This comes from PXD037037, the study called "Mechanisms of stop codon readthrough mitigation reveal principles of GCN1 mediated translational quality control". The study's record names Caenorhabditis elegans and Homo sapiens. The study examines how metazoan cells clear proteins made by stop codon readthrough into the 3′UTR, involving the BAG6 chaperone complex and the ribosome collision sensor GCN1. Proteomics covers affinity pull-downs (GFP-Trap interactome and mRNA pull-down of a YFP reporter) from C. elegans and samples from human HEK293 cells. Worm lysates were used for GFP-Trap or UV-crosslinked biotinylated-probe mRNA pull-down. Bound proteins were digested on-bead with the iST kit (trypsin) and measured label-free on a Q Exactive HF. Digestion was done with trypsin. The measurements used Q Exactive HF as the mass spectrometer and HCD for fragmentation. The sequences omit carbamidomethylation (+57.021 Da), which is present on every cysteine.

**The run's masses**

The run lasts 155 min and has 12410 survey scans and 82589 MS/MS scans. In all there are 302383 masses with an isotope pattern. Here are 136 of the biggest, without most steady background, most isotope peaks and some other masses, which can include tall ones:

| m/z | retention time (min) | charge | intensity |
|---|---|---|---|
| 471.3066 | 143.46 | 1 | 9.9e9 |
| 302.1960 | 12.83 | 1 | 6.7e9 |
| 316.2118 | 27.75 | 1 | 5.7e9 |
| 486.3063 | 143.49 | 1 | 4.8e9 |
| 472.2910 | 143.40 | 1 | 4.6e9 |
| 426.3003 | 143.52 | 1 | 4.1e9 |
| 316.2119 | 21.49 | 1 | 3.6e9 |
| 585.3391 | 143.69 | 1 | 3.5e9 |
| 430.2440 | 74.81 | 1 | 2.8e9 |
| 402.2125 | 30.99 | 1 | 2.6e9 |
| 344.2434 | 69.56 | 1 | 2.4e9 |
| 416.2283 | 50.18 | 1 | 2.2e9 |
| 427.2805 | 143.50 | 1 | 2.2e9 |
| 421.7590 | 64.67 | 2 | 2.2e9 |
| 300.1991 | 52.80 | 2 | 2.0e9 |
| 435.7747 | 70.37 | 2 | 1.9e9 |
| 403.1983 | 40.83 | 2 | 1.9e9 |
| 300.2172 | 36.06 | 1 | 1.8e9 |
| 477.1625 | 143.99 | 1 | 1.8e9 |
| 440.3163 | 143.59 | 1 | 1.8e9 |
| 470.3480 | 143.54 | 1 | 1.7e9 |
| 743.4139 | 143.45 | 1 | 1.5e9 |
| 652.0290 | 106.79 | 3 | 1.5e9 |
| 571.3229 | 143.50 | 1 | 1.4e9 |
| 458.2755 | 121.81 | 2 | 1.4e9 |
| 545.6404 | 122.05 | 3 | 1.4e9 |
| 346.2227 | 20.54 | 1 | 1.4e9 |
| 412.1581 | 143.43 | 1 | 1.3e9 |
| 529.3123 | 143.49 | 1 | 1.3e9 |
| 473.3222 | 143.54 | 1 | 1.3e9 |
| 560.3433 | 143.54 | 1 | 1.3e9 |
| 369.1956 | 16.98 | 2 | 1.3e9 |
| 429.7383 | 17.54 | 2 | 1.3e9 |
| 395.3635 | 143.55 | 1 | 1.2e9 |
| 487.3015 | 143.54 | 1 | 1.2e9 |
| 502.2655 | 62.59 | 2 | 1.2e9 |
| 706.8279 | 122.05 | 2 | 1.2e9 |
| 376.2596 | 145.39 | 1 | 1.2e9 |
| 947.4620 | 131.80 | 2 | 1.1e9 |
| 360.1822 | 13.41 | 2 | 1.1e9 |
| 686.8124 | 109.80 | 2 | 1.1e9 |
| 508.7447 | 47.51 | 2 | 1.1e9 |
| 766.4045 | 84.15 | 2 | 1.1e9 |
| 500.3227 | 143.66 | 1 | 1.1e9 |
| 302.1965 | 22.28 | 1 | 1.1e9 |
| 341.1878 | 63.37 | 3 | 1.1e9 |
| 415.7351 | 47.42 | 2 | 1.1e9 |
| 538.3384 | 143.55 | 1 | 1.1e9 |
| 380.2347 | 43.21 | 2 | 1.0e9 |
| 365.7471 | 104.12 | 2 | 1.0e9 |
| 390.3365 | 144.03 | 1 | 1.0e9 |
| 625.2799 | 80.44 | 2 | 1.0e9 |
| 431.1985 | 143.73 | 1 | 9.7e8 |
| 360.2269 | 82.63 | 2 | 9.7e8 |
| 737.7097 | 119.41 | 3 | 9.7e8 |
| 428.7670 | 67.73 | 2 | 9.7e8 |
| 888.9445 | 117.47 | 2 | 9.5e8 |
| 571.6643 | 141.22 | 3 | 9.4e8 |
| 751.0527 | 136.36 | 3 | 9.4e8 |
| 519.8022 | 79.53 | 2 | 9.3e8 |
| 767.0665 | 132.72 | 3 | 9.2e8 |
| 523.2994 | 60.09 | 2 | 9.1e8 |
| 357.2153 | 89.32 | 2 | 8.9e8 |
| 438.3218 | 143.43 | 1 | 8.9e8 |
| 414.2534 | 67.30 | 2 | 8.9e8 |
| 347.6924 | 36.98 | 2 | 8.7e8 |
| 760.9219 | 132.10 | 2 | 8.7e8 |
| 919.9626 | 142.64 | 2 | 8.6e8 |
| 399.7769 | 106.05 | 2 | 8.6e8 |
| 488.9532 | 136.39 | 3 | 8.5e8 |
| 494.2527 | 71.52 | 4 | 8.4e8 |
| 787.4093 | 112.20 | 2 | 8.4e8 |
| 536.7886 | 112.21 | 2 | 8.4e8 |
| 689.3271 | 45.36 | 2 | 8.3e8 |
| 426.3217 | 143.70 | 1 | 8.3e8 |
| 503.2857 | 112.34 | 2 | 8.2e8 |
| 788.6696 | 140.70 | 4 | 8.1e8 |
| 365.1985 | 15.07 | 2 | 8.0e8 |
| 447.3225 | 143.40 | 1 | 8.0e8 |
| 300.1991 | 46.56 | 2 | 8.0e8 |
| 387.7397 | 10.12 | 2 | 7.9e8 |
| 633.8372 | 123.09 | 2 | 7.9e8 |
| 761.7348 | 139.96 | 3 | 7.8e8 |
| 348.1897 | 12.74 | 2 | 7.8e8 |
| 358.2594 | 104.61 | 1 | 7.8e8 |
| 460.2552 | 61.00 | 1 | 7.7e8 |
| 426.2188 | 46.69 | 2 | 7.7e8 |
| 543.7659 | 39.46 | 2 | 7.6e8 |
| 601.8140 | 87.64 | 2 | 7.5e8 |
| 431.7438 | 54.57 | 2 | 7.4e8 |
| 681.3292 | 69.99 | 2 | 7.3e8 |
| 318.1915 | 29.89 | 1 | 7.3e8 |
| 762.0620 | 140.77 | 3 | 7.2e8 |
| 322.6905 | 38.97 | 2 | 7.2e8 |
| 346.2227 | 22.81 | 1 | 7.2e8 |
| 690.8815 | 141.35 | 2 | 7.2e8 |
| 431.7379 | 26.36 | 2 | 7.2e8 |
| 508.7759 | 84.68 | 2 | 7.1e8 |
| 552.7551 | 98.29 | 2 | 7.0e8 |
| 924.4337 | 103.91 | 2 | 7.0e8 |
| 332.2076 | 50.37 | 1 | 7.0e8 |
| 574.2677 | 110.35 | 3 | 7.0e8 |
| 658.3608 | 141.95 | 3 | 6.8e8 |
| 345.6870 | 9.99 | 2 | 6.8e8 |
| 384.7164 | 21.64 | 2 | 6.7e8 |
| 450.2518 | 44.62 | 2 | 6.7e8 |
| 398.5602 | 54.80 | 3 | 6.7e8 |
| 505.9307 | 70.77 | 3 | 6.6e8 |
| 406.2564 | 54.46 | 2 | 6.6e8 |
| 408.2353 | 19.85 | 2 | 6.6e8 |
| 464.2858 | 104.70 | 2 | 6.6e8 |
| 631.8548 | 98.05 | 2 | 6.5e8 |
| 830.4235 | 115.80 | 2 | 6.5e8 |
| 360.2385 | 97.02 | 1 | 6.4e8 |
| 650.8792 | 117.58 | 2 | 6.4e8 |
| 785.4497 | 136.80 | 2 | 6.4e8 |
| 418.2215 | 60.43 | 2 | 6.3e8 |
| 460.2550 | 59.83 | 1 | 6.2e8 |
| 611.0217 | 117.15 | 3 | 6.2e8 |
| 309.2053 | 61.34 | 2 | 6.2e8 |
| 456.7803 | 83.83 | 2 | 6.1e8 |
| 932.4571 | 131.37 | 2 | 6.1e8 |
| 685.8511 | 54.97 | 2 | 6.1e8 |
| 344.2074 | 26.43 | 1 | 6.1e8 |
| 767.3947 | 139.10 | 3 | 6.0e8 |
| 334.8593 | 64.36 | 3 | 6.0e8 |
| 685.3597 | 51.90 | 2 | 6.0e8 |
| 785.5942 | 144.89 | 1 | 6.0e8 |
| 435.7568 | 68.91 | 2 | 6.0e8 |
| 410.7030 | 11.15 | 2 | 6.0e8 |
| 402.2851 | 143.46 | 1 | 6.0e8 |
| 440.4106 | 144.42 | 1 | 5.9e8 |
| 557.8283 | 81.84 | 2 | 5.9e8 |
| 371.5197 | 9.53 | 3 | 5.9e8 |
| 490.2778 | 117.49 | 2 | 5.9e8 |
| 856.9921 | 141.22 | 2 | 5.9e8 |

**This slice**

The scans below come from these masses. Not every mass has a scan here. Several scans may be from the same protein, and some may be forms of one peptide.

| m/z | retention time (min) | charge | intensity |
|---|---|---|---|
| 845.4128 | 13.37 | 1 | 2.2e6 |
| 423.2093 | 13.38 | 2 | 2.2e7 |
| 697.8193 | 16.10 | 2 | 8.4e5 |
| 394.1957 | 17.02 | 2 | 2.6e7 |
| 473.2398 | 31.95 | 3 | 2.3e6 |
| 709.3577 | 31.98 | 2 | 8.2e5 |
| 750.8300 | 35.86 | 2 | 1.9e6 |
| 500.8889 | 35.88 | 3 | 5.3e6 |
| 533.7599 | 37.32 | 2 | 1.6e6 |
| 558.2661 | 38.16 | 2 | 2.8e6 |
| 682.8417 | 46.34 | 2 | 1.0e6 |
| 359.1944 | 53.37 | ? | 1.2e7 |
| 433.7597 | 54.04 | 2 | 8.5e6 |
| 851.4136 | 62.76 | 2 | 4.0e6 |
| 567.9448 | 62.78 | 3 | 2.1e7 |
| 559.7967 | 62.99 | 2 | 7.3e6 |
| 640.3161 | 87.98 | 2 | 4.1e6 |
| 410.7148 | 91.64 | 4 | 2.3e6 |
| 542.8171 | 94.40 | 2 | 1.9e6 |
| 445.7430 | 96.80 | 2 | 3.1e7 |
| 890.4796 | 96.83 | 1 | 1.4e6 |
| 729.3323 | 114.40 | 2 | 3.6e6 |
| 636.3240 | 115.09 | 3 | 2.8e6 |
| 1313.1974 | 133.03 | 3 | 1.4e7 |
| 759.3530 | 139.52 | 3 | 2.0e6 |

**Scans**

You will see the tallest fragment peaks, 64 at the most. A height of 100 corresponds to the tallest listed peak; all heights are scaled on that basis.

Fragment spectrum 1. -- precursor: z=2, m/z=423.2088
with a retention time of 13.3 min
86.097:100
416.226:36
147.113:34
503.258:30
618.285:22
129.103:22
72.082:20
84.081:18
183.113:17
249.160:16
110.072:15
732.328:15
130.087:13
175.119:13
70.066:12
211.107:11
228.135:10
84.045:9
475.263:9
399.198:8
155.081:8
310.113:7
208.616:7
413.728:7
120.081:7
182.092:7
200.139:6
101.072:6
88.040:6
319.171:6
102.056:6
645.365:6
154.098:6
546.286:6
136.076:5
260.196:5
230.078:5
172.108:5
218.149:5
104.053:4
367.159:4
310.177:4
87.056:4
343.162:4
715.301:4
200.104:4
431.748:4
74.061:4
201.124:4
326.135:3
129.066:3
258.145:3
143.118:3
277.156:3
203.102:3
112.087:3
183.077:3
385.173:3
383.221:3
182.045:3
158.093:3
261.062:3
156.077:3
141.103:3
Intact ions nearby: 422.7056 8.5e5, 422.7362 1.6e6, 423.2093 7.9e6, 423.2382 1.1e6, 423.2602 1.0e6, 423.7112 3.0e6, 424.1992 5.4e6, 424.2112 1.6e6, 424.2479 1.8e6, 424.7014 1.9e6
Top candidate: LNDSPGSR (firm, 99%)
Protein: SHSP domain-containing protein (hsp-43, H2KYS1)
Fragment ions: {"86.10": "L/I immonium", "416.23": "y4+", "503.26": "y5+", "618.29": "y6+", "732.33": "y7+", "175.12": "y1+", "70.07": "P immonium", "211.11": "b2-NH3+", "228.14": "b2+", "399.20": "y4-NH3+", "155.08": "int. PG", "208.62": "y4++", "200.14": "a2+", "88.04": "D immonium", "319.17": "y3+", "230.08": "int. ND", "87.06": "N immonium", "343.16": "b3+", "715.30": "y7-NH3+", "200.10": "y4-NH3++", "326.14": "b3-NH3+", "112.09": "R-NH3 immonium", "158.09": "y1-NH3+"}

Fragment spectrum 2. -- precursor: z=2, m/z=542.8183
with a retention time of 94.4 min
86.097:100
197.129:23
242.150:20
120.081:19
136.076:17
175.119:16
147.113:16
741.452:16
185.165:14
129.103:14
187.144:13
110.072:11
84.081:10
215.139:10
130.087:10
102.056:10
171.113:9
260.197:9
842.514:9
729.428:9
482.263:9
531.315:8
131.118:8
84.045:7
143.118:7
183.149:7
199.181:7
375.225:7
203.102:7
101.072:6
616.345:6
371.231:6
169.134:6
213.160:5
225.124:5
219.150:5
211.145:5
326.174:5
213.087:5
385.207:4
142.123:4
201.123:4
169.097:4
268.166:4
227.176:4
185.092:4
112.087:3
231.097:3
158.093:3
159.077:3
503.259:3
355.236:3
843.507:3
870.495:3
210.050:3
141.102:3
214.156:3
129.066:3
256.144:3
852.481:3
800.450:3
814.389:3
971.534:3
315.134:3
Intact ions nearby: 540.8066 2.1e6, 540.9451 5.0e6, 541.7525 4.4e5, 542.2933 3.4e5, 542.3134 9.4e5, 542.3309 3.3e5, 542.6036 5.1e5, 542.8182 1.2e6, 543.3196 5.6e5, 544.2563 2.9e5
Top candidate: ITEPIGVDIK (firm, 99%)
Protein: G patch domain-containing protein 11 (CELE_T04H1.5, Q22178)
Fragment ions: {"86.10": "L/I immonium", "197.13": "b2-H2O+", "147.11": "y1+", "741.45": "y7+", "129.10": "y1-H2O+", "187.14": "a2+", "84.08": "K-NH3 immonium", "215.14": "b2+", "130.09": "y1-NH3+", "102.06": "E immonium", "171.11": "int. IG", "260.20": "y2+", "482.26": "int. PIGVD", "531.32": "y5+", "84.05": "E-H2O immonium", "143.12": "int. IG-CO", "183.15": "int. PI-CO", "375.23": "y3+", "203.10": "int. TE-CO", "371.23": "y7++", "211.15": "int. PI", "326.17": "b3-H2O+", "213.09": "int. TE-H2O", "385.21": "int. IGVD", "268.17": "int. PIG", "231.10": "int. TE", "870.50": "y8+", "852.48": "y8-H2O+", "971.53": "y9+"}

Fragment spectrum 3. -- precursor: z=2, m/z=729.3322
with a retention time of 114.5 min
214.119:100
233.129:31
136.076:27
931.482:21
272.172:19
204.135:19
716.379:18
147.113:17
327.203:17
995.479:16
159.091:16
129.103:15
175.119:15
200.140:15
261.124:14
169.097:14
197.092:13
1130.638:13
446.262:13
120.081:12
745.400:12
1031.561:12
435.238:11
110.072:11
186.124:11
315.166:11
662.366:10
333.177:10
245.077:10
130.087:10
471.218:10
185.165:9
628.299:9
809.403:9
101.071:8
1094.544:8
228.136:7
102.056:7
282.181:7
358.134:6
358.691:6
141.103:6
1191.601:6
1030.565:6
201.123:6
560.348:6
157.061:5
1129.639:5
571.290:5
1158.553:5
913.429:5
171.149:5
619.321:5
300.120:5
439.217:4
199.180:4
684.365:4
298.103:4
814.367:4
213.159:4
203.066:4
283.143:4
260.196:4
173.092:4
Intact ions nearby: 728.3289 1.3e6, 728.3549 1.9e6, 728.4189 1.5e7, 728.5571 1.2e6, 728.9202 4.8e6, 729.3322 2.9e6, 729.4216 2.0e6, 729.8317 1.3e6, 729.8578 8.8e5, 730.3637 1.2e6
Top candidate: SDPYWM[Oxidation]NLYPR (firm, 99%)
Protein: SHSP domain-containing protein (hsp-43, H2KYS1)
Fragment ions: {"136.08": "Y immonium", "931.48": "y7-CH4SO+", "272.17": "y2+", "995.48": "y7+", "159.09": "W immonium", "175.12": "y1+", "745.40": "y6-CH4SO+", "435.24": "y3+", "662.37": "y5+", "628.30": "y9++", "809.40": "y6+", "1094.54": "y8-CH4SO+", "1191.60": "y9-CH4SO+", "1158.55": "y8+", "300.12": "b3+", "203.07": "b2+"}

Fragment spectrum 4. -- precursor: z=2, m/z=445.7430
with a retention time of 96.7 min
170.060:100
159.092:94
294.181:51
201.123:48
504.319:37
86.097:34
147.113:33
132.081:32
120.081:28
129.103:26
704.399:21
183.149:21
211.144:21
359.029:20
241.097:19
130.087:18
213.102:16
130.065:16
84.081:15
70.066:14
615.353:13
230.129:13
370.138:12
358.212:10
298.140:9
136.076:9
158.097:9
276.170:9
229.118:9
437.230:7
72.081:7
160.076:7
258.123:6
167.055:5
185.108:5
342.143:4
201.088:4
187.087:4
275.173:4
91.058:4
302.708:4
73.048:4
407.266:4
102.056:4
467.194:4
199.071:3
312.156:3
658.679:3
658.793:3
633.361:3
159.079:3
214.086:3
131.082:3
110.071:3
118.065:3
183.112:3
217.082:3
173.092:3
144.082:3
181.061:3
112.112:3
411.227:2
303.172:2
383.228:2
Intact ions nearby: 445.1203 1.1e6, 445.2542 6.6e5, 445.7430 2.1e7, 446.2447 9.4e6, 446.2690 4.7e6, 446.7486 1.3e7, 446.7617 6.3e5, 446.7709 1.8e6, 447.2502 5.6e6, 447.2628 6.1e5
Top candidate: WAEPIFK (firm, 99%)
Protein: SHSP domain-containing protein (hsp-43, H2KYS1)
Fragment ions: {"159.09": "W immonium", "294.18": "y2+", "504.32": "y4+", "86.10": "L/I immonium", "147.11": "y1+", "120.08": "F immonium", "129.10": "y1-H2O+", "704.40": "y6+", "183.15": "int. PI-CO", "211.14": "int. PI", "130.09": "y1-NH3+", "84.08": "K-NH3 immonium", "70.07": "P immonium", "615.35": "y5-H2O+", "230.13": "a2+", "358.21": "int. PIF", "298.14": "int. AEP", "276.17": "y2-H2O+", "437.23": "precursor-NH3++", "258.12": "b2+", "201.09": "int. AE", "407.27": "y3+", "102.06": "E immonium", "633.36": "y5+", "173.09": "int. AE-CO", "411.23": "int. AEPI"}

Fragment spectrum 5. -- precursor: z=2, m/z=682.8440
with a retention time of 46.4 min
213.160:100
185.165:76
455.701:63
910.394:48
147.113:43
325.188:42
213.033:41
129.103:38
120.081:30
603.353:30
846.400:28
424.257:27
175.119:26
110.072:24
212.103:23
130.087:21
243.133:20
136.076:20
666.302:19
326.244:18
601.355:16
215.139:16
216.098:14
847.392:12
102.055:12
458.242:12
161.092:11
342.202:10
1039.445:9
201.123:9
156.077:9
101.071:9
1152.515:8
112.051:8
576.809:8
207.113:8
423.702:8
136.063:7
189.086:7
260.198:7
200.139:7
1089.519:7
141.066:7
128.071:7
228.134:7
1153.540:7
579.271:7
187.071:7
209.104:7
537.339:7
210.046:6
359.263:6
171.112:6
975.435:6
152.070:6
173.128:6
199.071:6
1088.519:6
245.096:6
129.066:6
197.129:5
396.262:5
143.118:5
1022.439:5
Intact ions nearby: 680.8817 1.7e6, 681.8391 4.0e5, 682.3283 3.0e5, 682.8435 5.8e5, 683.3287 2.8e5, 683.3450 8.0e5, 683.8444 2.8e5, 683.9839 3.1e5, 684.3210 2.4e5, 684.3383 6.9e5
Top candidate: IVIEPM[Oxidation]SSSSGNK (firm, 99%)
Protein: Alpha-mannosidase (aman-2, Q2PJ74)
Fragment ions: {"213.16": "b2+", "185.17": "a2+", "455.70": "y9++", "910.39": "y9+", "147.11": "y1+", "129.10": "y1-H2O+", "846.40": "y9-CH4SO+", "130.09": "y1-NH3+", "666.30": "y7+", "326.24": "b3+", "102.06": "E immonium", "342.20": "int. VIE", "1039.45": "y10+", "1152.52": "y11+", "423.70": "y9-CH4SO++", "1089.52": "y11-CH4SO+ M+1", "579.27": "y6+", "975.44": "y10-CH4SO+", "1088.52": "y11-CH4SO+"}

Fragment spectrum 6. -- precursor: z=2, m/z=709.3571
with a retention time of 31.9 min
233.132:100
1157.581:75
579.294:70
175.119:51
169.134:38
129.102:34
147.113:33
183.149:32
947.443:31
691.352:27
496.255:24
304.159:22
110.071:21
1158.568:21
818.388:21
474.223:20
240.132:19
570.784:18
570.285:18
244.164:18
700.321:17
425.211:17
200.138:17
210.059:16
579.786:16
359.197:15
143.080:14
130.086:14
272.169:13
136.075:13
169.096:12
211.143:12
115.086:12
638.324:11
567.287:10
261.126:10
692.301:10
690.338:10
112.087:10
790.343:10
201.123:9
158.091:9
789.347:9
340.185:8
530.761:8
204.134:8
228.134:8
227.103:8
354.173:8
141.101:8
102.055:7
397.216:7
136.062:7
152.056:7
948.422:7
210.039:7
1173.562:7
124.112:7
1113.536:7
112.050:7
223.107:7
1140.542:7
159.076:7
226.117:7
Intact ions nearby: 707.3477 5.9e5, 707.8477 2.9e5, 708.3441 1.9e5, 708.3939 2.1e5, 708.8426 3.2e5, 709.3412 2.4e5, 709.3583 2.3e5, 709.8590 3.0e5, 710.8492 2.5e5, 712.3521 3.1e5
Top candidate: M[Oxidation]IPIEGAGHHSPR (firm, 99%)
Protein: SHSP domain-containing protein (hsp-43, H2KYS1)
Fragment ions: {"233.13": "a2+", "1157.58": "y11+", "579.29": "y11++", "175.12": "y1+", "183.15": "int. IP-CO", "947.44": "y9+", "496.26": "y4+", "110.07": "H immonium", "818.39": "y8+", "474.22": "y9++", "570.78": "y11-NH3++", "570.29": "y11-H2O++", "359.20": "y3+", "272.17": "y2+", "211.14": "int. IP", "261.13": "b2+", "690.34": "y6+", "112.09": "R-NH3 immonium", "158.09": "y1-NH3+", "340.19": "int. PIE", "530.76": "y10++", "102.06": "E immonium", "1140.54": "y11-NH3+"}

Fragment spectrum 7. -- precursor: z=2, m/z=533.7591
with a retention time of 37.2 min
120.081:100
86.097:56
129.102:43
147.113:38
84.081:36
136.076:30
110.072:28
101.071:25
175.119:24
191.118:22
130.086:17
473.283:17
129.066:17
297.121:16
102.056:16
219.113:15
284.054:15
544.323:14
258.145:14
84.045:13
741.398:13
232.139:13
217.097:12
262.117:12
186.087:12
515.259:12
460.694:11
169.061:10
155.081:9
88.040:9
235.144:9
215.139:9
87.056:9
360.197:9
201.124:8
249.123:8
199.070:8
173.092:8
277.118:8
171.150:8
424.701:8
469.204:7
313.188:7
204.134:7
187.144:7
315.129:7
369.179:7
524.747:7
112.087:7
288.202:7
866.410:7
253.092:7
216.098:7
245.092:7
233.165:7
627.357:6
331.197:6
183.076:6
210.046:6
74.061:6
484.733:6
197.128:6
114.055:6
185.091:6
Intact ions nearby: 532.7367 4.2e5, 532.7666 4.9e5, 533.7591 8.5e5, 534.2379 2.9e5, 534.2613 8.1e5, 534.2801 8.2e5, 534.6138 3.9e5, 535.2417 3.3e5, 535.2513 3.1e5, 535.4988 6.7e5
Top candidate: FNNM[Oxidation]ALQGR (firm, 99%)
Protein: SHSP domain-containing protein (hsp-43, H2KYS1)
Fragment ions: {"120.08": "F immonium", "86.10": "L/I immonium", "101.07": "Q immonium", "175.12": "y1+", "473.28": "y4+", "544.32": "y5+", "84.05": "Q-NH3 immonium", "741.40": "y7-CH4SO+", "232.14": "y2+", "262.12": "b2+", "87.06": "N immonium", "360.20": "y3+", "313.19": "int. ALQ", "524.75": "precursor-H2O++", "112.09": "R-NH3 immonium", "245.09": "b2-NH3+", "627.36": "y6-CH4SO+"}

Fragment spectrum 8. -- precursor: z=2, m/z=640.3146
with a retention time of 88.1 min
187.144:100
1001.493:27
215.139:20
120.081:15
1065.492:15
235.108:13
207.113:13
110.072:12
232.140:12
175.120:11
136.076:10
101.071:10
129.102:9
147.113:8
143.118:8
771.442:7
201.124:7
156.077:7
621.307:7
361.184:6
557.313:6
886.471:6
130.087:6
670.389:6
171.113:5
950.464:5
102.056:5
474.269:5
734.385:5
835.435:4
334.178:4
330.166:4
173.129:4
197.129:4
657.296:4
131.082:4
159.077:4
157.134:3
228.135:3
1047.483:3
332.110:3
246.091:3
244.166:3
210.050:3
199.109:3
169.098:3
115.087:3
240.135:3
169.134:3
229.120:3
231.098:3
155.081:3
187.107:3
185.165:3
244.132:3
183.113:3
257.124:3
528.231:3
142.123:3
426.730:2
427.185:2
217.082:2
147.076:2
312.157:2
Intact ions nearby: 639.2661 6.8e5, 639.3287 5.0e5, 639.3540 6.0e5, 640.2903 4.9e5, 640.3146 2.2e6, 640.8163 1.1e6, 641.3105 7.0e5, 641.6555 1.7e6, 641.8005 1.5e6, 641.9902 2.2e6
Top candidate: TLDDTLM[Oxidation]IEGR (firm, 99%)
Protein: SHSP domain-containing protein (hsp-43, H2KYS1)
Fragment ions: {"187.14": "a2+", "1001.49": "y9-CH4SO+", "215.14": "b2+", "1065.49": "y9+", "232.14": "y2+", "175.12": "y1+", "771.44": "y7-CH4SO+", "201.12": "int. LD-CO", "621.31": "y5+", "361.18": "y3+", "670.39": "y6-CH4SO+", "950.46": "y8+", "102.06": "E immonium", "474.27": "y4+", "734.39": "y6+", "835.44": "y7+", "330.17": "b3+", "197.13": "b2-H2O+", "1047.48": "y9-H2O+", "332.11": "int. DDT", "229.12": "int. LD", "528.23": "b5-H2O+", "427.19": "b4-H2O+", "217.08": "int. DT", "312.16": "b3-H2O+"}

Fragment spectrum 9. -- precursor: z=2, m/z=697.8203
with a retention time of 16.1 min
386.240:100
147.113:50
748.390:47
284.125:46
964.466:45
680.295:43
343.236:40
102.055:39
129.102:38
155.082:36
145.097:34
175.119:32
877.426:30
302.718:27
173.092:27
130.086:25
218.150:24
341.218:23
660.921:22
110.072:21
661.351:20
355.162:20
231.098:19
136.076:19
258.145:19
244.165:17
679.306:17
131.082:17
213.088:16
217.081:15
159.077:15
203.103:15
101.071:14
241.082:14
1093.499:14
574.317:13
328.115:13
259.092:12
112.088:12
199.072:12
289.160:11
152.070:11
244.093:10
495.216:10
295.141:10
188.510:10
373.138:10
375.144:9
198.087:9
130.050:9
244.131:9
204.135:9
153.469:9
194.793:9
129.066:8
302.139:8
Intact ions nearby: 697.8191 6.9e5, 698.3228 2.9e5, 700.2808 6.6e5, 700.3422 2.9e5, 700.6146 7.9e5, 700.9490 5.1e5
Top candidate: ATEESESSSTPAAK (firm, 99%)
Protein: BEN domain-containing protein (CELE_F12F6.1, G5EE62)
Fragment ions: {"386.24": "y4+", "147.11": "y1+", "748.39": "y8+", "284.13": "b3-H2O+", "964.47": "y10+", "102.06": "E immonium", "129.10": "y1-H2O+", "155.08": "b2-H2O+", "145.10": "a2+", "877.43": "y9+", "173.09": "b2+", "130.09": "y1-NH3+", "218.15": "y2+", "661.35": "y7+", "231.10": "int. TE", "213.09": "int. TE-H2O", "217.08": "int. ES", "203.10": "int. TE-CO", "241.08": "int. EE-H2O", "1093.50": "y11+", "574.32": "y6+", "259.09": "int. EE", "199.07": "int. ES-H2O"}

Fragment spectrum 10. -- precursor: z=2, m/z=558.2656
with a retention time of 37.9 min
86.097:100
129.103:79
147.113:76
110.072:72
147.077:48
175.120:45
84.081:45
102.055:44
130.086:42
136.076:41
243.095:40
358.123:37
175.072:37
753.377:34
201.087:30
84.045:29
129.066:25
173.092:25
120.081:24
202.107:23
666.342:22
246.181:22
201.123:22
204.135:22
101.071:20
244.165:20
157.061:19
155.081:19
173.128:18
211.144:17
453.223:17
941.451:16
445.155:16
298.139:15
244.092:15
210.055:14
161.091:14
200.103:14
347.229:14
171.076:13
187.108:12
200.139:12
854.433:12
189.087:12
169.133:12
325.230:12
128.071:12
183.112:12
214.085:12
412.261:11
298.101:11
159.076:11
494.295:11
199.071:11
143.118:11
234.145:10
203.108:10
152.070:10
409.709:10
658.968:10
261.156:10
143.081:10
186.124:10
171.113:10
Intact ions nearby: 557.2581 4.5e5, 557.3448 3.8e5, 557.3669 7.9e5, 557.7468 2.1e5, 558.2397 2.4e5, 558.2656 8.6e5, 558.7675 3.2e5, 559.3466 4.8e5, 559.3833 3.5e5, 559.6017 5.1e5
Top candidate: SSSTSGDFTVK (firm, 99%)
Protein: Alpha-mannosidase (aman-2, Q2PJ74)
Fragment ions: {"129.10": "y1-H2O+", "147.11": "y1+", "147.08": "a2+", "84.08": "K-NH3 immonium", "130.09": "y1-NH3+", "175.07": "b2+", "753.38": "y7+", "120.08": "F immonium", "666.34": "y6+", "246.18": "y2+", "157.06": "b2-H2O+", "941.45": "y9+", "244.09": "b3-H2O+", "347.23": "y3+", "854.43": "y8+", "494.30": "y4+"}

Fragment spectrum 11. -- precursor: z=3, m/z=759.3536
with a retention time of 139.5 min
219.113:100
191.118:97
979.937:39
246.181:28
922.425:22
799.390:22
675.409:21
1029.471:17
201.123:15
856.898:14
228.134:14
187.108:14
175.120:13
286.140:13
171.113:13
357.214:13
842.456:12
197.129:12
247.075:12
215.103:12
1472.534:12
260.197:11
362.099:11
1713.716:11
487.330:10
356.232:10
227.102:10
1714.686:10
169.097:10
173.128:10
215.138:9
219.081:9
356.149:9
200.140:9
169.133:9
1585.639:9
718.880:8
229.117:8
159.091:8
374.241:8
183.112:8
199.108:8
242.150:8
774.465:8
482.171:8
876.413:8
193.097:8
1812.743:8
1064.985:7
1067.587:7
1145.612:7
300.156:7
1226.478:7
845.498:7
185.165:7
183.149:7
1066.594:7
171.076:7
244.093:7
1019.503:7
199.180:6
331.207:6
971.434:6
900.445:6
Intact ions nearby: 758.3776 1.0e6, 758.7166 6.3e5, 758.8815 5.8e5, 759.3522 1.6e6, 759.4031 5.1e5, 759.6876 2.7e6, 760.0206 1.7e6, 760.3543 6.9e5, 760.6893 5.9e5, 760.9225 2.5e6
Top candidate: FAVDMDCYQ[Deamidated]FRPEEIQVK (good, 95%)
Protein: SHSP domain-containing protein (hsp-43, H2KYS1)
Fragment ions: {"219.11": "b2+", "191.12": "a2+", "979.94": "y15++", "246.18": "y2+", "922.43": "y14++", "799.39": "y12++", "1029.47": "y16++", "856.90": "y13++", "228.13": "int. QV", "187.11": "int. VD-CO", "286.14": "int. AVD", "171.11": "int. AV", "357.21": "y3-NH3+", "842.46": "y7+", "247.08": "int. DM", "215.10": "int. VD", "362.10": "int. DMD", "487.33": "y4+", "356.23": "y3-H2O+", "227.10": "int. PE", "219.08": "int. DM-CO", "200.14": "int. QV-CO", "374.24": "y3+", "199.11": "int. PE-CO", "242.15": "int. IQ", "1064.99": "y17++", "971.43": "y15-NH3++"}

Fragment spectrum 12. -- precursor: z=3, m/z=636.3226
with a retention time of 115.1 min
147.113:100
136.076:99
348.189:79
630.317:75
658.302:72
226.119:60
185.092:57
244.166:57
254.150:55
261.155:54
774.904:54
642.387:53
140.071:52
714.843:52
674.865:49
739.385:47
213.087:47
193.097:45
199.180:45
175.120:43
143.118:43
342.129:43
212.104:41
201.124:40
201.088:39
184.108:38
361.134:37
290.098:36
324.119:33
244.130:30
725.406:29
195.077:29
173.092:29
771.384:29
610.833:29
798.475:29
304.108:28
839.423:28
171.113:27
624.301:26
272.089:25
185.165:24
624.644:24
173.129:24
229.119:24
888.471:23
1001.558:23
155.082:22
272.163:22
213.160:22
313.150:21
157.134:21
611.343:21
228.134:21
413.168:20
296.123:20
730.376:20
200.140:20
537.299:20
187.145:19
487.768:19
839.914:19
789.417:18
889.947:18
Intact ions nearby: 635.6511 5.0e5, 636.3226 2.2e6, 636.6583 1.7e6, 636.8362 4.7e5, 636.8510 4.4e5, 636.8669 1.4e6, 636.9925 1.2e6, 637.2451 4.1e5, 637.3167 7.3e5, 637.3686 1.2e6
Top candidate: QTEAEQFVRDELLSNK (firm, 99%)
Protein: BEN domain-containing protein (CELE_F12F6.1, G5EE62)
Fragment ions: {"147.11": "y1+", "348.19": "y3+", "630.32": "precursor-H2O+++", "658.30": "b11-H2O++", "261.16": "y2+", "774.90": "y13++", "714.84": "b12-H2O++", "674.87": "y11++", "739.39": "y12++", "213.09": "b2-NH3+", "342.13": "b3-NH3+", "212.10": "b2-H2O+", "244.13": "y2-NH3+", "771.38": "b13-H2O++", "610.83": "y10++", "839.42": "y14++", "413.17": "b4-NH3+", "730.38": "y12-H2O++", "537.30": "y9++", "487.77": "y8++", "889.95": "y15++"}

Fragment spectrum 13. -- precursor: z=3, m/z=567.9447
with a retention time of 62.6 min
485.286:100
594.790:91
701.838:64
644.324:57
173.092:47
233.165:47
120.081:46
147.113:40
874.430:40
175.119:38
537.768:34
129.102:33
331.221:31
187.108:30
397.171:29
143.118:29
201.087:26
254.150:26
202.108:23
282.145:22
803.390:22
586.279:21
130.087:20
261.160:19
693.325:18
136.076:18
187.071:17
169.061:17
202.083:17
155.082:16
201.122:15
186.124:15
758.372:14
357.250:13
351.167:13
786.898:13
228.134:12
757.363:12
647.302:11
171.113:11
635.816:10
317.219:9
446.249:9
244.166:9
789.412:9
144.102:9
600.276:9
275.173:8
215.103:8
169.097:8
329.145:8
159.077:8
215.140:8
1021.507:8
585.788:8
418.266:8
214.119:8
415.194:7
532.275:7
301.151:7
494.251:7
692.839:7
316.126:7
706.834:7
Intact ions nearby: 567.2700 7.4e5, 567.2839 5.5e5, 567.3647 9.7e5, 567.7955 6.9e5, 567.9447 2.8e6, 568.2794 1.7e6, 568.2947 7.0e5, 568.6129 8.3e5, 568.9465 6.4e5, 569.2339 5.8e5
Top candidate: EGIDVNSNVVNDDRR (firm, 99%)
Protein: SHSP domain-containing protein (hsp-43, H2KYS1)
Fragment ions: {"594.79": "y10++", "701.84": "y12++", "644.32": "y11++", "175.12": "y1+", "537.77": "y9++", "331.22": "y2+", "397.17": "b4-H2O+", "282.15": "b3-H2O+", "586.28": "y10-NH3++", "693.33": "y12-NH3++", "187.07": "b2+", "169.06": "b2-H2O+", "786.90": "y14++", "757.36": "y6-NH3+", "635.82": "y11-NH3++", "446.25": "y3+", "329.15": "int. DVN", "159.08": "a2+", "585.79": "y10-H2O++", "415.19": "int. VNSN", "301.15": "int. VNS", "494.25": "y8++", "692.84": "y12-H2O++", "316.13": "int. NSN"}

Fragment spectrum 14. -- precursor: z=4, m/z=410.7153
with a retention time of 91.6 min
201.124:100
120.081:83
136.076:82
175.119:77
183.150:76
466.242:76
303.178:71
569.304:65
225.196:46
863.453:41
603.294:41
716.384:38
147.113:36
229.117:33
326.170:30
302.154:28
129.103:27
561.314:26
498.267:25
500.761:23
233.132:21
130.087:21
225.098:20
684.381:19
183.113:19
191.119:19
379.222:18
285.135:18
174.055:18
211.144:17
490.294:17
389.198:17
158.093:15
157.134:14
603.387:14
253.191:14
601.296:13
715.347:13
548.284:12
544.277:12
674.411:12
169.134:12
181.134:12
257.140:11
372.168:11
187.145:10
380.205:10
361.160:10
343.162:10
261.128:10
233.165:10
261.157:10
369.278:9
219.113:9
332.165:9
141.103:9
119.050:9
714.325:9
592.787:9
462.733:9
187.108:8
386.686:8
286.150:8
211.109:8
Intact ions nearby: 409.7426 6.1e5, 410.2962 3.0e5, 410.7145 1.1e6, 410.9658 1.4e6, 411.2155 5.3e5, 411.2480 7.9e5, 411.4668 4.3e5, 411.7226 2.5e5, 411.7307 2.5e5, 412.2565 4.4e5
Top candidate: PIDLNSHFIHYGAR (firm, 99%)
Protein: Alpha-mannosidase (aman-2, Q2PJ74)
Fragment ions: {"201.12": "int. ID-CO", "120.08": "F immonium", "136.08": "Y immonium", "175.12": "y1+", "183.15": "a2+", "466.24": "y4+", "303.18": "y3+", "863.45": "y7+", "716.38": "y6+", "229.12": "int. ID", "326.17": "b3+", "302.15": "y5++", "500.76": "y8++", "225.10": "int. SH", "285.14": "int. HF", "211.14": "b2+", "389.20": "b7++", "158.09": "y1-NH3+", "601.30": "y10++", "715.35": "y12++", "544.28": "y9++", "257.14": "int. HF-CO", "372.17": "int. SHF", "343.16": "int. DLN", "592.79": "y10-NH3++", "462.73": "b8++", "286.15": "y3-NH3+"}

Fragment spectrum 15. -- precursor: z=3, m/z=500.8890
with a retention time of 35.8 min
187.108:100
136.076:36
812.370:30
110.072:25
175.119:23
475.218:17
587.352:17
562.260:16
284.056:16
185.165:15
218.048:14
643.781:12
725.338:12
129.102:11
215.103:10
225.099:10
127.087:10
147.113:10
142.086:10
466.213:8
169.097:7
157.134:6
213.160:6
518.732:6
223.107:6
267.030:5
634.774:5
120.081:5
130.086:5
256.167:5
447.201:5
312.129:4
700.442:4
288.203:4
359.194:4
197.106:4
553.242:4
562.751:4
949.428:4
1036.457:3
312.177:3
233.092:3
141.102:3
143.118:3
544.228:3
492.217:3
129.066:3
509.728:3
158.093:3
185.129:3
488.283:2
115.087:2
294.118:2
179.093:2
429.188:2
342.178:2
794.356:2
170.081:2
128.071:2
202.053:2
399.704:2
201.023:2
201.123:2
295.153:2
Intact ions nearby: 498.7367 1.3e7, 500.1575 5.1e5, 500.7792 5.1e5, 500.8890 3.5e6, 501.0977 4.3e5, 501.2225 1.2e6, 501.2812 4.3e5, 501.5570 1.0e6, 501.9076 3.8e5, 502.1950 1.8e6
Top candidate: DVYSSHSYSYHR (firm, 99%)
Protein: SHSP domain-containing protein (hsp-43, H2KYS1)
Fragment ions: {"187.11": "a2+", "136.08": "Y immonium", "812.37": "y6+", "110.07": "H immonium", "175.12": "y1+", "475.22": "y7++", "643.78": "y10++", "725.34": "y5+", "215.10": "b2+", "225.10": "int. SH", "466.21": "y7-H2O++", "518.73": "y8++", "634.77": "y10-H2O++", "312.13": "int. SSH", "553.24": "y9-H2O++", "949.43": "y7+", "1036.46": "y8+", "312.18": "y2+", "509.73": "y8-H2O++", "158.09": "y1-NH3+", "294.12": "int. SSH-H2O", "794.36": "y6-H2O+", "295.15": "y2-NH3+"}

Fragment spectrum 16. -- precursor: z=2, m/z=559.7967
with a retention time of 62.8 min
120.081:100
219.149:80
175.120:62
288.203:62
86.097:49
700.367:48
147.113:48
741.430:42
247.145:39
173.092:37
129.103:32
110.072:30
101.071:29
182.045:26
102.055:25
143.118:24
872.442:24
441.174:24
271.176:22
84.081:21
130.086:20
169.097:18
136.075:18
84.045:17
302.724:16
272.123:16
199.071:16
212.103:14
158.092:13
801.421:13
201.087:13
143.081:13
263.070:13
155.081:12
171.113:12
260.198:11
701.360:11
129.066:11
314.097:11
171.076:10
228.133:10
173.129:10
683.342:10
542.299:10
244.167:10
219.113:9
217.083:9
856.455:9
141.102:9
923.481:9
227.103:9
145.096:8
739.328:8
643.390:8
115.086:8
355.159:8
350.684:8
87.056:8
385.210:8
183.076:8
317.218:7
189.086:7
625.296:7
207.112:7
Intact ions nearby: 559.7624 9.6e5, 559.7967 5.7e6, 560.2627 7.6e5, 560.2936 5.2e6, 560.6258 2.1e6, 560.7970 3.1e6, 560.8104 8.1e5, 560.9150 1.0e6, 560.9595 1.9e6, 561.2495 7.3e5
Top candidate: VFATPNNDLK (firm, 99%)
Protein: Alpha-mannosidase (aman-2, Q2PJ74)
Fragment ions: {"120.08": "F immonium", "219.15": "a2+", "86.10": "L/I immonium", "700.37": "y6+", "147.11": "y1+", "247.15": "b2+", "129.10": "y1-H2O+", "872.44": "y8+", "441.17": "int. PNND", "84.08": "K-NH3 immonium", "130.09": "y1-NH3+", "801.42": "y7+", "260.20": "y2+", "683.34": "y6-NH3+", "350.68": "y6++", "87.06": "N immonium"}

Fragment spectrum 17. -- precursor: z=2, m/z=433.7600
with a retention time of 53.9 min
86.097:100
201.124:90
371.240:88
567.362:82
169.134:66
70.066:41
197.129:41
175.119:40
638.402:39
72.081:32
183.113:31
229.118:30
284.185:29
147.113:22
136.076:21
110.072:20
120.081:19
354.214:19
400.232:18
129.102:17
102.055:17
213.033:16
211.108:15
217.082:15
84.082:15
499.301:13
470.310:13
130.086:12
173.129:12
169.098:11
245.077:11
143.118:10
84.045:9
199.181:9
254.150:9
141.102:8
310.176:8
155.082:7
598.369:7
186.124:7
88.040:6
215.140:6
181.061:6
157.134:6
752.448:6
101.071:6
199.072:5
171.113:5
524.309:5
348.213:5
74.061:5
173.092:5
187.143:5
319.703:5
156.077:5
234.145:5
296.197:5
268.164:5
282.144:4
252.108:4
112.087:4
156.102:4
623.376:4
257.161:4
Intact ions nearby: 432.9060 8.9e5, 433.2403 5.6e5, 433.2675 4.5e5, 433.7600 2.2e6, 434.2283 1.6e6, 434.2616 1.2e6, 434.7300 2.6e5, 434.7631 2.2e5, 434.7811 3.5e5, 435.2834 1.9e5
Top candidate: EVAPVPVR (firm, 99%)
Protein: Alpha-mannosidase (aman-2, Q2PJ74)
Fragment ions: {"201.12": "a2+", "371.24": "y3+", "567.36": "y5+", "169.13": "int. PV-CO", "70.07": "P immonium", "197.13": "int. PV", "175.12": "y1+", "638.40": "y6+", "72.08": "V immonium", "229.12": "b2+", "284.19": "y5++", "354.21": "y3-NH3+", "102.06": "a1+", "211.11": "b2-H2O+", "470.31": "y4+", "169.10": "int. AP", "143.12": "int. VA-CO", "84.05": "E-H2O immonium", "141.10": "int. AP-CO", "171.11": "int. VA", "319.70": "y6++", "296.20": "int. VPV", "268.16": "int. VAP", "282.14": "b3-H2O+", "112.09": "R-NH3 immonium", "257.16": "y2-NH3+"}

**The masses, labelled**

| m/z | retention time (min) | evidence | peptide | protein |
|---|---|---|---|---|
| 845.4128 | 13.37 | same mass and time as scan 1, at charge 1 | LNDSPGSR | hsp-43 |
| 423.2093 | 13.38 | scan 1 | LNDSPGSR | hsp-43 |
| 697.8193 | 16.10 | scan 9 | ATEESESSSTPAAK | BEN domain-containing protein (G5EE62) |
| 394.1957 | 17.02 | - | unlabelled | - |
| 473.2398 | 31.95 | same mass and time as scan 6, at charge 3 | M[Oxidation]IPIEGAGHHSPR | hsp-43 |
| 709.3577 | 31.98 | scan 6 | M[Oxidation]IPIEGAGHHSPR | hsp-43 |
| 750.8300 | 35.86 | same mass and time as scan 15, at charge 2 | DVYSSHSYSYHR | hsp-43 |
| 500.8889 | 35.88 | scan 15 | DVYSSHSYSYHR | hsp-43 |
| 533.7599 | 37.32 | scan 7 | FNNM[Oxidation]ALQGR | hsp-43 |
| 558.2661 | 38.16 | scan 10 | SSSTSGDFTVK | aman-2 |
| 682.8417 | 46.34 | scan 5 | IVIEPM[Oxidation]SSSSGNK | aman-2 |
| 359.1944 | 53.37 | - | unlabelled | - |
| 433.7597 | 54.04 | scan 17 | EVAPVPVR | aman-2 |
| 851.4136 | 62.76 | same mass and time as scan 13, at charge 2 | EGIDVNSNVVNDDRR | hsp-43 |
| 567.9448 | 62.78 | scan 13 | EGIDVNSNVVNDDRR | hsp-43 |
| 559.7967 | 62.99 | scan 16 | VFATPNNDLK | aman-2 |
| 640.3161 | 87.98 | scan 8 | TLDDTLM[Oxidation]IEGR | hsp-43 |
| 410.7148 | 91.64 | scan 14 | PIDLNSHFIHYGAR | aman-2 |
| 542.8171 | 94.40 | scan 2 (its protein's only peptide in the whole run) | ITEPIGVDIK | G patch domain-containing protein 11 (Q22178) (rests on one peptide) |
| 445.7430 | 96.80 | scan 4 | WAEPIFK | hsp-43 |
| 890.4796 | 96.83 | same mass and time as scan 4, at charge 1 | WAEPIFK | hsp-43 |
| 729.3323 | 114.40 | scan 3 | SDPYWM[Oxidation]NLYPR | hsp-43 |
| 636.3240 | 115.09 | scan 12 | QTEAEQFVRDELLSNK | BEN domain-containing protein (G5EE62) |
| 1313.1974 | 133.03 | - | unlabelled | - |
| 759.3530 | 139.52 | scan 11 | FAVDMDCYQ[Deamidated]FRPEEIQVK | hsp-43 |

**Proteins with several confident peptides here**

- Scans 1, 3, 4, 6, 7, 8, 11, 13 and 15: 9 peptides of SHSP domain-containing protein (hsp-43, H2KYS1). These scans cover residues 81-142, 189-197, 200-212 and 247-266 of its 368 residues.
- Scans 5, 10, 14, 16 and 17: 5 peptides of Alpha-mannosidase (aman-2, Q2PJ74). These scans cover residues 97-104, 747-757, 783-796, 843-852 and 986-998 of its 1145 residues.
- Scans 9 and 12: 2 peptides of BEN domain-containing protein (CELE_F12F6.1, G5EE62). These scans cover residues 258-273 and 729-742 of its 853 residues.